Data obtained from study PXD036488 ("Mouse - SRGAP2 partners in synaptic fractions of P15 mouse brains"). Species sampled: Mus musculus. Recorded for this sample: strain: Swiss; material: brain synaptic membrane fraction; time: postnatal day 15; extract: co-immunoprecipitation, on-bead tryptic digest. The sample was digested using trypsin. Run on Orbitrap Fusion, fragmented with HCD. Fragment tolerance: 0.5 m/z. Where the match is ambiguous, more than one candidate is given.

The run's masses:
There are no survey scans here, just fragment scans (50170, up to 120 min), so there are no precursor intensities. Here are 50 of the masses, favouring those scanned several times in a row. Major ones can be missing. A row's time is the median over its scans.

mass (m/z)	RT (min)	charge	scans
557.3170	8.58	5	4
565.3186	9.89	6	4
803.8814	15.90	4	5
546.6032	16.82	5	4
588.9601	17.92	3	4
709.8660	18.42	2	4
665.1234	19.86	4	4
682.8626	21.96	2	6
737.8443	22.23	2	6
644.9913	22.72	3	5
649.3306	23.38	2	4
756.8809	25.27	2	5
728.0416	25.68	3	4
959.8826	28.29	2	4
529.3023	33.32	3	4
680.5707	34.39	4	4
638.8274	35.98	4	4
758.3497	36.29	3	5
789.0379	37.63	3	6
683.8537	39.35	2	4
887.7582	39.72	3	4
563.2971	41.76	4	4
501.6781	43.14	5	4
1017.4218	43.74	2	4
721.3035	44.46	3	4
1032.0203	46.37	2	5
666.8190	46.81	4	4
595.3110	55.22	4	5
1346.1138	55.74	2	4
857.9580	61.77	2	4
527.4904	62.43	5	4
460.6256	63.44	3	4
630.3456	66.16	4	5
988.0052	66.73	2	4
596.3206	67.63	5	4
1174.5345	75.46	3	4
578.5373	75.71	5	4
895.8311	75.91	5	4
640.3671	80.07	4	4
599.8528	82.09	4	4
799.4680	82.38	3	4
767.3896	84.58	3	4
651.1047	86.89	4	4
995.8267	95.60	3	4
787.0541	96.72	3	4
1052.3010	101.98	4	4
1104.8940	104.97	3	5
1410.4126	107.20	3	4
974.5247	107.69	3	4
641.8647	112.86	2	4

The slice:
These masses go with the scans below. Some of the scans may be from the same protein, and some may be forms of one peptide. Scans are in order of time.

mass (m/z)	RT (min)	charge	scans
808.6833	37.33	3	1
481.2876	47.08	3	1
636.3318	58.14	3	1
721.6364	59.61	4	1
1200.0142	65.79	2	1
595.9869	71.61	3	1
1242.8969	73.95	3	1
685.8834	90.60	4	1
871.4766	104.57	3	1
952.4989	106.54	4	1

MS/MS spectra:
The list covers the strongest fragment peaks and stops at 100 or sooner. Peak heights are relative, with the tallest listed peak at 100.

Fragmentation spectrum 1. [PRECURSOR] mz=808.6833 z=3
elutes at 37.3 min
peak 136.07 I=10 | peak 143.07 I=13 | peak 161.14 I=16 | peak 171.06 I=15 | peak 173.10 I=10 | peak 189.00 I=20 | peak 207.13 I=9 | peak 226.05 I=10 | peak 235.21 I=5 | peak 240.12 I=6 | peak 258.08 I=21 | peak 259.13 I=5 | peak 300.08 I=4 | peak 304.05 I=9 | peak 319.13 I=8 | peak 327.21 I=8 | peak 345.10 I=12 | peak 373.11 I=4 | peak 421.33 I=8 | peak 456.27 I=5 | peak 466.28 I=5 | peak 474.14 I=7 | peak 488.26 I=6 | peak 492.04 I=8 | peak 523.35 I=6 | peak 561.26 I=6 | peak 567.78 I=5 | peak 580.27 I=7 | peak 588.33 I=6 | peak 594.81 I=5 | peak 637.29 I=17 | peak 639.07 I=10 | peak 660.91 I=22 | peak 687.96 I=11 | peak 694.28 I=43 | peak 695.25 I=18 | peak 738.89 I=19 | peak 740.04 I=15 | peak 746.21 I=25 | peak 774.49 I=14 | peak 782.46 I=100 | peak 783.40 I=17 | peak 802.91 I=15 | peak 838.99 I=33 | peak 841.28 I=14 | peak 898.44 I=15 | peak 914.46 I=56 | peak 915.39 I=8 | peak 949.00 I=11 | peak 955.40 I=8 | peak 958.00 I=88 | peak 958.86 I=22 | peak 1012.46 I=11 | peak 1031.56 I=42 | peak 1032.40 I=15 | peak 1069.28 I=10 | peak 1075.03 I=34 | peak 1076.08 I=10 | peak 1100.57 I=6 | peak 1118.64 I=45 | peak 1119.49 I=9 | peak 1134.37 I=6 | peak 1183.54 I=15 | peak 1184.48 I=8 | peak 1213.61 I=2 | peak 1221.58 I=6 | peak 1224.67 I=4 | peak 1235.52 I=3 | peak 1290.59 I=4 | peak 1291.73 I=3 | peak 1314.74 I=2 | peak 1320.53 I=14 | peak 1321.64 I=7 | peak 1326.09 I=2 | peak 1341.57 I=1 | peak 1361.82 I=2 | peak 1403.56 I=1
Possible peptides:
#1 STSSFSC(+47.98)LSRHGGGGGGFGGGGFGSR | fairly confident
Source protein: Keratin, type II cytoskeletal 2 epidermal (KRT2, P35908, Homo sapiens) (or a close relative), a common contaminant
Matched peaks: {"161.14": "a2", "171.06": "b2-H2O", "189.00": "b2", "258.08": "b3-H2O", "319.13": "y3", "345.10": "b4-H2O", "421.33": "y9++", "466.28": "y4", "523.35": "y5", "580.27": "y6", "637.29": "y7", "639.07": "y21+++", "660.91": "y16++", "687.96": "y22+++", "694.28": "y8", "695.25": "y8 13C", "738.89": "y17++", "746.21": "y24+++", "782.46": "y18++", "802.91": "prec-H2O+++", "838.99": "y19++", "841.28": "y9", "898.44": "y10", "914.46": "y20++", "949.00": "y21-H2O++", "955.40": "y11", "958.00": "y21++", "1012.46": "y12", "1031.56": "y22++", "1075.03": "y23++", "1118.64": "y24++", "1183.54": "y15", "1184.48": "y15 13C", "1320.53": "y16", "1321.64": "y16 13C"}

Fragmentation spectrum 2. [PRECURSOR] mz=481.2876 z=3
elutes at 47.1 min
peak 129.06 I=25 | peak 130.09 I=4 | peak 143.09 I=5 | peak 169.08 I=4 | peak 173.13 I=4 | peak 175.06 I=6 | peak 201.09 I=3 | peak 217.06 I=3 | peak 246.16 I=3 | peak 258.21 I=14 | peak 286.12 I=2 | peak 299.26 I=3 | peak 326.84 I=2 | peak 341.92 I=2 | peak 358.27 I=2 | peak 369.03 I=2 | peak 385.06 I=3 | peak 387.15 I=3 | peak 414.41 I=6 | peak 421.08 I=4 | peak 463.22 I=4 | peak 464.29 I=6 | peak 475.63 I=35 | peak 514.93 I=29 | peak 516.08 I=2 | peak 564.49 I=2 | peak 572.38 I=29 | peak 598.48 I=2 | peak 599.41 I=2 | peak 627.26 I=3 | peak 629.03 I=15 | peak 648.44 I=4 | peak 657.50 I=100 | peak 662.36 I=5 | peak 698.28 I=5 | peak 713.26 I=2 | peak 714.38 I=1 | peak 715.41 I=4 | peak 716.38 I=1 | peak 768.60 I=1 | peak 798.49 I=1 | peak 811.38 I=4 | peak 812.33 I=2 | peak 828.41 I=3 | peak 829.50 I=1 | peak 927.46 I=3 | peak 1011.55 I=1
Possible peptides:
#1 VKETGVTLVSRPR | leaning
#2 KVETGVTLVSRPR | doubtful
These differ by one swap of neighbours.
Source protein: Golgi-associated olfactory signaling regulator (Gfy, J3KML8), if the peptide is right
Matched peaks, taking the likeliest candidate: {"175.06": "y1", "258.21": "b5++ or y4++", "358.27": "b7++", "514.93": "b5 or y4", "698.28": "b7-NH3", "715.41": "b7", "716.38": "b7 13C"}

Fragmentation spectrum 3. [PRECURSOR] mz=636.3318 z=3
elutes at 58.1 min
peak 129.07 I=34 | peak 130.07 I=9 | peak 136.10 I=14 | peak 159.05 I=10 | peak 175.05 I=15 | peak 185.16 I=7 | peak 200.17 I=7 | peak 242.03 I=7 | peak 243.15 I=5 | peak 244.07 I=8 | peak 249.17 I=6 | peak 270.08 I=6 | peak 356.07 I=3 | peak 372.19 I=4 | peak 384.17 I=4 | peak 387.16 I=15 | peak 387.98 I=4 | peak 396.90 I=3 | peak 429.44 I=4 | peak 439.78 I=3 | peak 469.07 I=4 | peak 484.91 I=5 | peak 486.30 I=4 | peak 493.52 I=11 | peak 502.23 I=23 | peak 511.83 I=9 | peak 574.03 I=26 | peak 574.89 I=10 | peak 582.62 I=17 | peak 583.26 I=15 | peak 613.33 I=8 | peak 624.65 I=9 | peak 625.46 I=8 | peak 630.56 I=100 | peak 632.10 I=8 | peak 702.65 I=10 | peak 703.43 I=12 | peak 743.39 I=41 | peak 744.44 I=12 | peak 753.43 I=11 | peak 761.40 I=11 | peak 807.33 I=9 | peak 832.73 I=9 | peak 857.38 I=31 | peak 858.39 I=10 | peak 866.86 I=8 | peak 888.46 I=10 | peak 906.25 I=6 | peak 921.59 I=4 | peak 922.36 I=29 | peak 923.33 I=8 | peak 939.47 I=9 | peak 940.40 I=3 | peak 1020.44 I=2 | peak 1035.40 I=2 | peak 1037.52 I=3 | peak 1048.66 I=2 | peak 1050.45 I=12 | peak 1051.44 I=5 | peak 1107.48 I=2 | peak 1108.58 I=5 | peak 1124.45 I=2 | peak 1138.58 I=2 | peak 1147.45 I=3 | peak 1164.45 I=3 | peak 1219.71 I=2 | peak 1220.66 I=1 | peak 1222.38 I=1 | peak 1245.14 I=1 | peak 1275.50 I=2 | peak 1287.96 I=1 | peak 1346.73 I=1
Possible peptides:
#1 GSIDRMFDKNLQDLVR | confident
Source protein: AP-3 complex subunit delta-1 (Ap3d1, O54774)
Matched peaks: {"175.05": "y1", "372.19": "y6++", "387.16": "y3", "387.98": "y3 13C", "429.44": "y7++", "493.52": "y8++", "502.23": "y4", "583.26": "b10++", "613.33": "y5-NH3", "624.65": "y10++", "630.56": "prec-H2O+++", "703.43": "b12++", "743.39": "y6", "744.44": "y6 13C", "807.33": "b7", "857.38": "y7", "858.39": "y7 13C", "866.86": "b15++", "922.36": "b8", "923.33": "b8 13C", "1050.45": "b9", "1051.44": "b9 13C", "1147.45": "b10-NH3", "1164.45": "b10"}

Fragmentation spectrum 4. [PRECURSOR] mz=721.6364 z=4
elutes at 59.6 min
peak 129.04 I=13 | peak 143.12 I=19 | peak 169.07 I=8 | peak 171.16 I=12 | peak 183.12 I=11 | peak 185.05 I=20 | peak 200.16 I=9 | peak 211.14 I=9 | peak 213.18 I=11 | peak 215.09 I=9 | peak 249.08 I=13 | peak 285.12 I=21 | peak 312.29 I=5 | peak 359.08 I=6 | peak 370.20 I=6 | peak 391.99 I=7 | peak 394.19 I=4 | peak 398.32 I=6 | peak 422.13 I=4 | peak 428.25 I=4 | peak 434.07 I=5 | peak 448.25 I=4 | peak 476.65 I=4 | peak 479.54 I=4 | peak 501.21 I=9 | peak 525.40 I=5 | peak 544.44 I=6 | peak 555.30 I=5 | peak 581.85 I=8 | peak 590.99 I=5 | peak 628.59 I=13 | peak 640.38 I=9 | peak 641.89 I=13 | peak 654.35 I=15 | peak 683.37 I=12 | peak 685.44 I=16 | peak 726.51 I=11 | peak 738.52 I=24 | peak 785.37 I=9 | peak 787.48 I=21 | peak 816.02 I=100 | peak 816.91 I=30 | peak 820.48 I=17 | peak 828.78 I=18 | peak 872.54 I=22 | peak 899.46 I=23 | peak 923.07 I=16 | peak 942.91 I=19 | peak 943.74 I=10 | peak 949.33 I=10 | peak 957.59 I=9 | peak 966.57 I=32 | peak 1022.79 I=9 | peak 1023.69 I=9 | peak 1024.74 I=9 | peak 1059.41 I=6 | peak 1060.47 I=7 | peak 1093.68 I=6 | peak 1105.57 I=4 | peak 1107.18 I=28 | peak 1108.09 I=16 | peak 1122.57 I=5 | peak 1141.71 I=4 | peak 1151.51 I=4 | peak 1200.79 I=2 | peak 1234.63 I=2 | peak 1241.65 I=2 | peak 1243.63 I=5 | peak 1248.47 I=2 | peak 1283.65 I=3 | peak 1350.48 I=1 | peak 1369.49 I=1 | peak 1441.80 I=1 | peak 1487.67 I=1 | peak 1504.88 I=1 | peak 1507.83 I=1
Possible peptides:
#1 GLNLDGTPALSTLGGFSPASKPSSPREVK | confident
Source protein: Cyclin-L1 (Ccnl1, Q52KE7)
Matched peaks: {"129.04": "y1-H2O", "143.12": "a2 or b3++", "171.16": "b2", "285.12": "b3", "370.20": "a4", "398.32": "b4", "525.40": "y15+++", "544.44": "y16+++", "628.59": "y5", "641.89": "y12++", "654.35": "b7-NH3", "685.44": "y13++", "738.52": "y22+++", "785.37": "y7-NH3 or y24-H2O+++", "787.48": "y15++", "816.02": "y16++", "872.54": "y17++", "899.46": "y8", "923.07": "y18++", "942.91": "y28+++", "957.59": "y19-H2O++", "966.57": "y19++", "1107.18": "y22++", "1122.57": "b12-H2O", "1243.63": "y25++"}

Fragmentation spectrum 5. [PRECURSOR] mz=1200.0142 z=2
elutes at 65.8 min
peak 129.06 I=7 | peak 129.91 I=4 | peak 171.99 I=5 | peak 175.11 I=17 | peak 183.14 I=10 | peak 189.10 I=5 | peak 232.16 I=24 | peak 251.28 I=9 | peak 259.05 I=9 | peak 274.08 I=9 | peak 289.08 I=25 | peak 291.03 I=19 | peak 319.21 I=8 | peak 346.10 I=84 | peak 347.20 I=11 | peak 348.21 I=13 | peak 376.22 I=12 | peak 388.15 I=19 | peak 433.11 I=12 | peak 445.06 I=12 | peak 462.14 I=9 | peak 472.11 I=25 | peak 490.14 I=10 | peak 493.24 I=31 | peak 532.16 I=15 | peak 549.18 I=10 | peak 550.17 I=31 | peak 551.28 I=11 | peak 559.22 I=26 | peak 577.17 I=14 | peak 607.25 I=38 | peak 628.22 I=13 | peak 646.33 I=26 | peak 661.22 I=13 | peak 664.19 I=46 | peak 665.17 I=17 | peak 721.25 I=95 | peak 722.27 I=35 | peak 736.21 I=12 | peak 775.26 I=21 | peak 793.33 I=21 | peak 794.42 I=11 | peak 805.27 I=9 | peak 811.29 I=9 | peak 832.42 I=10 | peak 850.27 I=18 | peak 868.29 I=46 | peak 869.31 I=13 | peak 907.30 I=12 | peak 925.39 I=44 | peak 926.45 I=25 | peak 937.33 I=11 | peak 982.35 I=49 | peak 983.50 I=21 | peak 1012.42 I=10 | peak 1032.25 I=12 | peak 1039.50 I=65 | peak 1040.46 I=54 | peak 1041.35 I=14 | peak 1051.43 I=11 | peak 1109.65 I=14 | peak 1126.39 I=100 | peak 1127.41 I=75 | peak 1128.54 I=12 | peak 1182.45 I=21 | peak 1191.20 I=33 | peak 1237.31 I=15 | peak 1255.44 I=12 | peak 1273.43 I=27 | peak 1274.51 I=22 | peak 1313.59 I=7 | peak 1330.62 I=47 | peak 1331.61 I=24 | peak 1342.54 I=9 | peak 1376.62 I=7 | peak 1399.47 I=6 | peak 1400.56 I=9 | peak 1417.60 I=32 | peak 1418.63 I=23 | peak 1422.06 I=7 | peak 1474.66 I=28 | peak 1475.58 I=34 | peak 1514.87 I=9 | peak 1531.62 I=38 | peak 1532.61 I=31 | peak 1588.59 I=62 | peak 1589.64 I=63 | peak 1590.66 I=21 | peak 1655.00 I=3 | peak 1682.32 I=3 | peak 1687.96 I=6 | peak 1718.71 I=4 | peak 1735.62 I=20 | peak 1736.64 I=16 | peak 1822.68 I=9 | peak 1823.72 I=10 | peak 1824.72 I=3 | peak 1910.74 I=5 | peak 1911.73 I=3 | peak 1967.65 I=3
Possible peptides:
#1 GGGFGGGSSFGGGSGFSGGGFGGGGFGGGR | confident
Source protein: Keratin, type II cytoskeletal 2 epidermal (KRT2, P35908, Homo sapiens) (or a close relative), a common contaminant
Matched peaks: {"171.99": "b3", "175.11": "y1", "232.16": "y2", "289.08": "y3", "291.03": "a4", "319.21": "b4", "346.10": "y4", "348.21": "a5", "376.22": "b5", "433.11": "b6", "462.14": "a7", "472.11": "b7-H2O", "490.14": "b7", "493.24": "y5", "532.16": "y6-H2O", "549.18": "a8", "550.17": "y6", "551.28": "y6 13C", "559.22": "b8-H2O", "577.17": "b8", "607.25": "y7", "646.33": "y8-H2O or b9-H2O", "664.19": "b9 or y8", "721.25": "y9", "722.27": "y9 13C", "793.33": "b10-H2O", "794.42": "b10-H2O 13C", "811.29": "b10", "850.27": "b11-H2O", "868.29": "b11 or y10", "907.30": "b12-H2O", "925.39": "y11", "926.45": "y11 13C", "982.35": "y12 or b13", "1012.42": "y25++", "1039.50": "y13", "1040.46": "y13 13C", "1051.43": "b14-H2O", "1126.39": "b15 or y14", "1191.20": "prec-H2O++", "1255.44": "b16-H2O", "1273.43": "b16 or y15", "1313.59": "y16-NH3", "1330.62": "y16", "1331.61": "y16 13C", "1342.54": "b17-H2O", "1400.56": "y17-NH3", "1417.60": "y17", "1418.63": "y17 13C", "1474.66": "y18", "1531.62": "y19", "1532.61": "y19 13C", "1588.59": "y20", "1589.64": "y20 13C", "1718.71": "y21-NH3", "1735.62": "b22 or y21", "1822.68": "y22", "1823.72": "y22 13C"}

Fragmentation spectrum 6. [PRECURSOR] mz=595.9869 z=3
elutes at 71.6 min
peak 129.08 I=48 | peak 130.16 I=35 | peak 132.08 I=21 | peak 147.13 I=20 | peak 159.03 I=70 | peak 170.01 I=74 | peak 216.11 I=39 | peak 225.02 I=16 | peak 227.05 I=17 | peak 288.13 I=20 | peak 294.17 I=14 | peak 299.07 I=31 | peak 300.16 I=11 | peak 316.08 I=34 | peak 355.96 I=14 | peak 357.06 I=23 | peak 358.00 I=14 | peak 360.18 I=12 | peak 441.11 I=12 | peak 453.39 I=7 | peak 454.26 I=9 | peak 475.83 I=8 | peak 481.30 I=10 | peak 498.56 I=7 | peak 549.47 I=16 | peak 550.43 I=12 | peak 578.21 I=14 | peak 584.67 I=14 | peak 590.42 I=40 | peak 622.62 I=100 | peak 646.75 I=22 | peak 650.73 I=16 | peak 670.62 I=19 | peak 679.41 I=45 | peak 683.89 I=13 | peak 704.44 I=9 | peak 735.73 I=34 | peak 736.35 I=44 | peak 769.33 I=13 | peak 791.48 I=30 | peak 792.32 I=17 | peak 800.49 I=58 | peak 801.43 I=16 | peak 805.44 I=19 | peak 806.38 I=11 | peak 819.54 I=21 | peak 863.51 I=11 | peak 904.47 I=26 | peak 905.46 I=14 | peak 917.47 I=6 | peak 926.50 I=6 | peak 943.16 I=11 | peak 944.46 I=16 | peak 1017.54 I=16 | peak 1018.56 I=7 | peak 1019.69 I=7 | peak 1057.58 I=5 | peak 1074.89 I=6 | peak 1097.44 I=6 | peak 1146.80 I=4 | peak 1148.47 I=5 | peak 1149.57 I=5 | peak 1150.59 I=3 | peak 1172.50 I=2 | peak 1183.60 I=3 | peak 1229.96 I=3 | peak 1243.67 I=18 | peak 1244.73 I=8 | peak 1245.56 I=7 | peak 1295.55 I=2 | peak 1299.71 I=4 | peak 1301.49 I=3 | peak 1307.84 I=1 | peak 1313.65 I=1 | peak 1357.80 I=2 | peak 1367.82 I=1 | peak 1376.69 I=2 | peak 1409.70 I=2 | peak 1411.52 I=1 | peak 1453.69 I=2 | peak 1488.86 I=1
Possible peptides:
#1 WELNPEIVARHFFK | confident
Source protein: Large ribosomal subunit protein bL9m (Mrpl9, Q99N94)
Matched peaks: {"129.08": "y1-H2O", "147.13": "y1", "159.03": "imm W", "288.13": "a2", "294.17": "y2", "316.08": "b2", "441.11": "y3", "498.56": "b12+++", "578.21": "y4", "622.62": "y10++", "679.41": "y11++", "736.35": "y12++", "769.33": "b6", "791.48": "y13-H2O++", "800.49": "y13++", "805.44": "y6", "806.38": "y6 13C", "904.47": "y7", "905.46": "y7 13C", "1017.54": "y8", "1018.56": "y8 13C", "1146.80": "y9", "1243.67": "y10", "1244.73": "y10 13C", "1357.80": "y11"}

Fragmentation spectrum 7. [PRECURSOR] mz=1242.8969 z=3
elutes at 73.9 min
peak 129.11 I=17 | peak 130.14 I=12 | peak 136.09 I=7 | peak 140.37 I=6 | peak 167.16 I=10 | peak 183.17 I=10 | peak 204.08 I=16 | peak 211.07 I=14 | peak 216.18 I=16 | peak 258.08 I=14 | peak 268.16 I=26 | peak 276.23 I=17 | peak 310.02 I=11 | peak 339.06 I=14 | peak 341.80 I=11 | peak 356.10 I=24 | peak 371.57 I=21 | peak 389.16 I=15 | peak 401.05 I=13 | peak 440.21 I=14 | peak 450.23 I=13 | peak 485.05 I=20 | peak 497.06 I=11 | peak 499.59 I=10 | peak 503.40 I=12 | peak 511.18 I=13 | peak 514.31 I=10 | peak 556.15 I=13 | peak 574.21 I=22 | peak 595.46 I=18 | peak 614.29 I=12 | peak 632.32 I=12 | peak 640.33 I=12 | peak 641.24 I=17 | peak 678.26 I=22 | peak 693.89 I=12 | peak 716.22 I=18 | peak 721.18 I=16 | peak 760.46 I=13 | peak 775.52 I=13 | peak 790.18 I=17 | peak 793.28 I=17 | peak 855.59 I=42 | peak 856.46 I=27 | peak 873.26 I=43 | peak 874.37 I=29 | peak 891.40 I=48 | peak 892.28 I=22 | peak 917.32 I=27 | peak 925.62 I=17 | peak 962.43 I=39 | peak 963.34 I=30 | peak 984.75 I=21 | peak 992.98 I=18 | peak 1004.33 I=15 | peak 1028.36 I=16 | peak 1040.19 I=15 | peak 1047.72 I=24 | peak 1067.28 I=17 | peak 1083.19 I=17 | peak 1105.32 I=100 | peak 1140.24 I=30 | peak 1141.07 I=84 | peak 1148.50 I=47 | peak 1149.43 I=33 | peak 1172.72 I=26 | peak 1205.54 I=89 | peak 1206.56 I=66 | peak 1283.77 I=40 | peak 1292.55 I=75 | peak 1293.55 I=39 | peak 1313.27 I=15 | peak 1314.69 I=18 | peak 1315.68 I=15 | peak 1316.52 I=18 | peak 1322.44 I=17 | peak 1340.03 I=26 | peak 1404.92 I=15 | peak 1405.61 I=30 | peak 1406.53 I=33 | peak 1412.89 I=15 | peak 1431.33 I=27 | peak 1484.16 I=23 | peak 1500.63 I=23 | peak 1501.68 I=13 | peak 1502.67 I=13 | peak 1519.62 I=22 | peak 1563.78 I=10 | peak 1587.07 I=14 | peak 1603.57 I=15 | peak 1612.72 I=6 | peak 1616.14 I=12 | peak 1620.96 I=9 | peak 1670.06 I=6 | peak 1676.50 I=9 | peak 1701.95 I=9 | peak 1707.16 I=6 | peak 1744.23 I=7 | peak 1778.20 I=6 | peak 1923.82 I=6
Possible peptides:
#1 SQASEASETPMAASVAPSTPEEYLSGPEEDTSTLEK | fairly confident
Source protein: Melanoma-associated antigen H1 (Mageh1, Q9NWG9)
Matched peaks: {"129.11": "y1-H2O", "136.09": "imm Y", "216.18": "b2", "258.08": "y2-H2O", "276.23": "y2", "356.10": "b4-H2O", "389.16": "y3", "556.15": "b6-H2O", "574.21": "b6", "678.26": "y6", "790.18": "b8", "793.28": "y7", "873.26": "b9-H2O", "874.37": "b9-H2O 13C", "891.40": "b9", "892.28": "b9 13C", "962.43": "y17++", "1105.32": "y20++", "1148.50": "y10", "1149.43": "y10 13C", "1205.54": "y11", "1206.56": "y11 13C", "1292.55": "y12", "1293.55": "y12 13C", "1405.61": "y13", "1406.53": "y13 13C", "1500.63": "b16-H2O", "1501.68": "b16-H2O 13C", "1612.72": "y31++", "1670.06": "b33++", "1923.82": "y17"}

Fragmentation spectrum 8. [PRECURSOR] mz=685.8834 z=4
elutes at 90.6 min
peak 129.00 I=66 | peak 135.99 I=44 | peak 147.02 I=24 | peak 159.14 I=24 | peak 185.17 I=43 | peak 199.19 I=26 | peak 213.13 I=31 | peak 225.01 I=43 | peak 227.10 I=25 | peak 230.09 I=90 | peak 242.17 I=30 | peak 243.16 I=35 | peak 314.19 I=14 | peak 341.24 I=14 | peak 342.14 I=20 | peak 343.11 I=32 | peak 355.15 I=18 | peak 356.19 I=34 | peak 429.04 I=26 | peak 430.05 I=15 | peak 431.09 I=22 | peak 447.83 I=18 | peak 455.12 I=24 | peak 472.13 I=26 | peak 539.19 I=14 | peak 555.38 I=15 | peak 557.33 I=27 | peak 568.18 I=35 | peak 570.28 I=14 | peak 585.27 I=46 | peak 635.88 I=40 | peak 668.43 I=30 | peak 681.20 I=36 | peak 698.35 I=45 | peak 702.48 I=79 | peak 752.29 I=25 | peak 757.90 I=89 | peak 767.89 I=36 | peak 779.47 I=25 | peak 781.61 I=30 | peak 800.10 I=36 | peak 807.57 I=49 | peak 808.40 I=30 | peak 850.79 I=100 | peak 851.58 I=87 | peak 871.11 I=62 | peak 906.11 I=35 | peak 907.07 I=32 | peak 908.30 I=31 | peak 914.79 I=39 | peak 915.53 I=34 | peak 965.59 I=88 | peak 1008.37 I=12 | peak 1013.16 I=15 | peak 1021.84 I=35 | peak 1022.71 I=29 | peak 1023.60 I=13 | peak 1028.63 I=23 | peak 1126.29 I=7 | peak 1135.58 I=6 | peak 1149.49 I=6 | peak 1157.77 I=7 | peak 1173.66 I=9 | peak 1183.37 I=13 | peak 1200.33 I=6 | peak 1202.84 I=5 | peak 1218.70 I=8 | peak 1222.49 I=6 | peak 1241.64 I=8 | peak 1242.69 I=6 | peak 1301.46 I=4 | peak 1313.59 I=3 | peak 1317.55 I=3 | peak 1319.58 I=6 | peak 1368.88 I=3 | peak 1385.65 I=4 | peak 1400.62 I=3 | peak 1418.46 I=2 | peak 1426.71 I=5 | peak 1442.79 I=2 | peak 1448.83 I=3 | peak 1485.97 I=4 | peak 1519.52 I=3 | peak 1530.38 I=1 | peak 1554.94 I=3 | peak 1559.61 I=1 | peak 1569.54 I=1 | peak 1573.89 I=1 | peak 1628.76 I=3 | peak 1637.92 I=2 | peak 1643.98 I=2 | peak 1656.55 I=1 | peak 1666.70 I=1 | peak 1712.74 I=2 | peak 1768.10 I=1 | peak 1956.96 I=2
Possible peptides:
#1 DNLELILTQSVDEIGVRGDLVSVKK | confident
Source protein: Large ribosomal subunit protein bL9m (Mrpl9, Q99N94)
Matched peaks: {"129.00": "y1-H2O", "147.02": "y1", "230.09": "b2", "343.11": "b3", "356.19": "y3-H2O", "455.12": "b4-NH3", "472.13": "b4", "557.33": "a5", "585.27": "b5", "635.88": "y12++", "698.35": "b6", "757.90": "y14++", "800.10": "y22+++", "807.57": "y15++", "850.79": "y16++", "914.79": "y17++", "965.59": "y18++", "1013.16": "y19-H2O++", "1021.84": "y19++", "1126.29": "y21-H2O++", "1135.58": "y21++", "1157.77": "y11"}

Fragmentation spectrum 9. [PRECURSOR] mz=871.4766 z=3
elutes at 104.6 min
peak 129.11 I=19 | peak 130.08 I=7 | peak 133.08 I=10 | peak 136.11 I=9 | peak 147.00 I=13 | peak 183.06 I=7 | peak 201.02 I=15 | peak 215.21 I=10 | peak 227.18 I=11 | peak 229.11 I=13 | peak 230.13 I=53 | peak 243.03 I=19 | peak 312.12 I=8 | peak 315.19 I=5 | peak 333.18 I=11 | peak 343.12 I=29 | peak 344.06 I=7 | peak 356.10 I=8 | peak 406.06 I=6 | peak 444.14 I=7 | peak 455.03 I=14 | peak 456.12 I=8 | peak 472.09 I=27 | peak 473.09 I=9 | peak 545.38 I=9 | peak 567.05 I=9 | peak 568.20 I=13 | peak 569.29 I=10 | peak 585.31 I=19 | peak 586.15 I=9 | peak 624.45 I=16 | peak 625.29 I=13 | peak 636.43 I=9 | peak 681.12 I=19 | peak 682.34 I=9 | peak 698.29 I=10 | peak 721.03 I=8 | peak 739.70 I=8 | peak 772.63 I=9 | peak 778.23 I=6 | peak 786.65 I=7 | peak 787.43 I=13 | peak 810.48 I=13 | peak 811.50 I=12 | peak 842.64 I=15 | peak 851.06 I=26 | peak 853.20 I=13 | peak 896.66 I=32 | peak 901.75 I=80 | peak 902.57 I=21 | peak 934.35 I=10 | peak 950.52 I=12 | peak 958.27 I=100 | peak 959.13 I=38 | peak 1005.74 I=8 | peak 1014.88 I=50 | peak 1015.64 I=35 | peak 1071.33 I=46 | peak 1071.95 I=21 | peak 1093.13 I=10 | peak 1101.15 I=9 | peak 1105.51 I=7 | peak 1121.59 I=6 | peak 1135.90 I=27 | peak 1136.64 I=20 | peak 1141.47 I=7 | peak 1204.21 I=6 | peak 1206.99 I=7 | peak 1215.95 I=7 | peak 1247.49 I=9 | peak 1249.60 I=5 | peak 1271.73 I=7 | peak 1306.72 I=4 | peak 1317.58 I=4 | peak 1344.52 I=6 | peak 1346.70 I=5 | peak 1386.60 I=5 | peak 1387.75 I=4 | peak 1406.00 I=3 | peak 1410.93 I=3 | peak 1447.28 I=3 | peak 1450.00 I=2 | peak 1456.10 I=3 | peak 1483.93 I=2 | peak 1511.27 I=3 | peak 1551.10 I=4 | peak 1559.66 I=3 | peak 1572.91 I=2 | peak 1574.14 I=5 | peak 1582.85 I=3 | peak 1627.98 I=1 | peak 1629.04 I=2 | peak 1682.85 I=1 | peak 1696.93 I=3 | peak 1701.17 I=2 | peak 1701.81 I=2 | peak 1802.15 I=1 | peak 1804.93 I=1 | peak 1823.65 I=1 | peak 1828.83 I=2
Against scan 8, this peptide measures about 128.10 Da lighter. Recurring here: scan 8's b2, b3, b4, b5, b6 and y1. Moved by the same mass, divided by the ion's charge: scan 8's y17++ to 851.06 (y16++ here), y18++ to 901.75 (y17++ here), y19++ to 958.27 (y18++ here), y21++ to 1071.33 (y20++ here).
Possible peptides:
#1 DNLELILTQSVDEIGVRGDLVSVK | confident
Source protein: Large ribosomal subunit protein bL9m (Mrpl9, Q99N94)
Matched peaks: {"129.11": "y1-H2O", "147.00": "y1", "229.11": "y2-NH3", "230.13": "b2", "333.18": "y3", "343.12": "b3", "455.03": "b4-NH3", "472.09": "b4", "473.09": "b4 13C", "545.38": "y5", "568.20": "b5-NH3", "585.31": "b5", "586.15": "b5 13C", "636.43": "y12++", "698.29": "b6", "787.43": "y15++", "851.06": "y16++", "901.75": "y17++", "958.27": "y18++", "1005.74": "y19-H2O++", "1014.88": "y19++", "1071.33": "y20++", "1135.90": "y21++", "1271.73": "y12", "1386.60": "y13", "1387.75": "y13 13C", "1572.91": "y15", "1802.15": "y17"}

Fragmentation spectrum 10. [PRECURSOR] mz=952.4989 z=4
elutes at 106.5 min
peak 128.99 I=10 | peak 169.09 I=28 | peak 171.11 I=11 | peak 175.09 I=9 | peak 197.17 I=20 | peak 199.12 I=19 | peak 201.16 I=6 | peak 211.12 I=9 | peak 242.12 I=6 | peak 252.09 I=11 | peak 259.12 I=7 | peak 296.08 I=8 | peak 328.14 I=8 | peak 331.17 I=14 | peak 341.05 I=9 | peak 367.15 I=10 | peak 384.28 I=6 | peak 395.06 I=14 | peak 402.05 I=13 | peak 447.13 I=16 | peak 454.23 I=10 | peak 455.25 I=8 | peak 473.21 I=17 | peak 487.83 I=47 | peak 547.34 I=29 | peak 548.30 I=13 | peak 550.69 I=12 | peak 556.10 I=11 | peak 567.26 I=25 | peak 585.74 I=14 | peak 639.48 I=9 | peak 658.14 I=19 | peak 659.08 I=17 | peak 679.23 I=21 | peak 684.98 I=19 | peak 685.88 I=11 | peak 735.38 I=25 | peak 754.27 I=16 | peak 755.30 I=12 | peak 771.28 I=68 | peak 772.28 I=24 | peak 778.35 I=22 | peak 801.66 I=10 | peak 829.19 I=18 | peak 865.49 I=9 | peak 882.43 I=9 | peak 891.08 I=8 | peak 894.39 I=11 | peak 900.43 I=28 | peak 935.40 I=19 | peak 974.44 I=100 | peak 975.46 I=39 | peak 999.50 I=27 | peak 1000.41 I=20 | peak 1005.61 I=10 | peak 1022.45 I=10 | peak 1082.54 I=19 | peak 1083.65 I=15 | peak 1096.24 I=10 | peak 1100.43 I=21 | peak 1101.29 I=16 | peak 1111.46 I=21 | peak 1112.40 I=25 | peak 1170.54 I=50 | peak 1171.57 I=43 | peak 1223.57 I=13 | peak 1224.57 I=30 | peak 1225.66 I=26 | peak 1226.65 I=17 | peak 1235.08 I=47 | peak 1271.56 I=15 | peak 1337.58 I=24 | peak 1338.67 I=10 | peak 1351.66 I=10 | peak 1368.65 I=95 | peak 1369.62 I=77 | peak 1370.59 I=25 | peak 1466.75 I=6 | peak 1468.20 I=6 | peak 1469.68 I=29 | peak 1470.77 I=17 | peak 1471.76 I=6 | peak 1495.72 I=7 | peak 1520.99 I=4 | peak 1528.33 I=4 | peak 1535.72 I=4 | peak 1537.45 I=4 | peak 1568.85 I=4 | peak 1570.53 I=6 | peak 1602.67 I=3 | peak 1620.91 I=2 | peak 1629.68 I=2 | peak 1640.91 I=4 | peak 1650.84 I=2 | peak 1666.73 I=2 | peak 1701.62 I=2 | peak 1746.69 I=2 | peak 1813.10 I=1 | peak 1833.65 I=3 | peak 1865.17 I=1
Possible peptides: no confident match

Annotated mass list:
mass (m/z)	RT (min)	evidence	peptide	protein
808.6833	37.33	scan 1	STSSFSC(+47.98)LSRHGGGGGGFGGGGFGSR	KRT2 of Homo sapiens (or a close relative), a contaminant
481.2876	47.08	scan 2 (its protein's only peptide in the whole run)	VKETGVTLVSRPR (uncertain)	Gfy, if the peptide is right (rests on one peptide)
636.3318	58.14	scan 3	GSIDRMFDKNLQDLVR	Ap3d1
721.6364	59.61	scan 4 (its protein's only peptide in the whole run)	GLNLDGTPALSTLGGFSPASKPSSPREVK	Ccnl1 (rests on one peptide)
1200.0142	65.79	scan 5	GGGFGGGSSFGGGSGFSGGGFGGGGFGGGR	KRT2 of Homo sapiens (or a close relative), a contaminant
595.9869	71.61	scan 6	WELNPEIVARHFFK	Mrpl9
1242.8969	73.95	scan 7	SQASEASETPMAASVAPSTPEEYLSGPEEDTSTLEK	Mageh1
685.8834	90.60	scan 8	DNLELILTQSVDEIGVRGDLVSVKK	Mrpl9
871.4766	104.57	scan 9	DNLELILTQSVDEIGVRGDLVSVK	Mrpl9
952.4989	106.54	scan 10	unknown	-

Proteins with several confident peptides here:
- Scans 1 and 5: 2 peptides of Keratin, type II cytoskeletal 2 epidermal (KRT2, P35908, Homo sapiens), a common contaminant. These scans cover residues 36-61 and 93-122 of its 639 residues.
- Scans 6, 8 and 9: 3 peptides of Large ribosomal subunit protein bL9m (Mrpl9, Q99N94). These scans cover residues 89-113 and 179-192 of its 265 residues.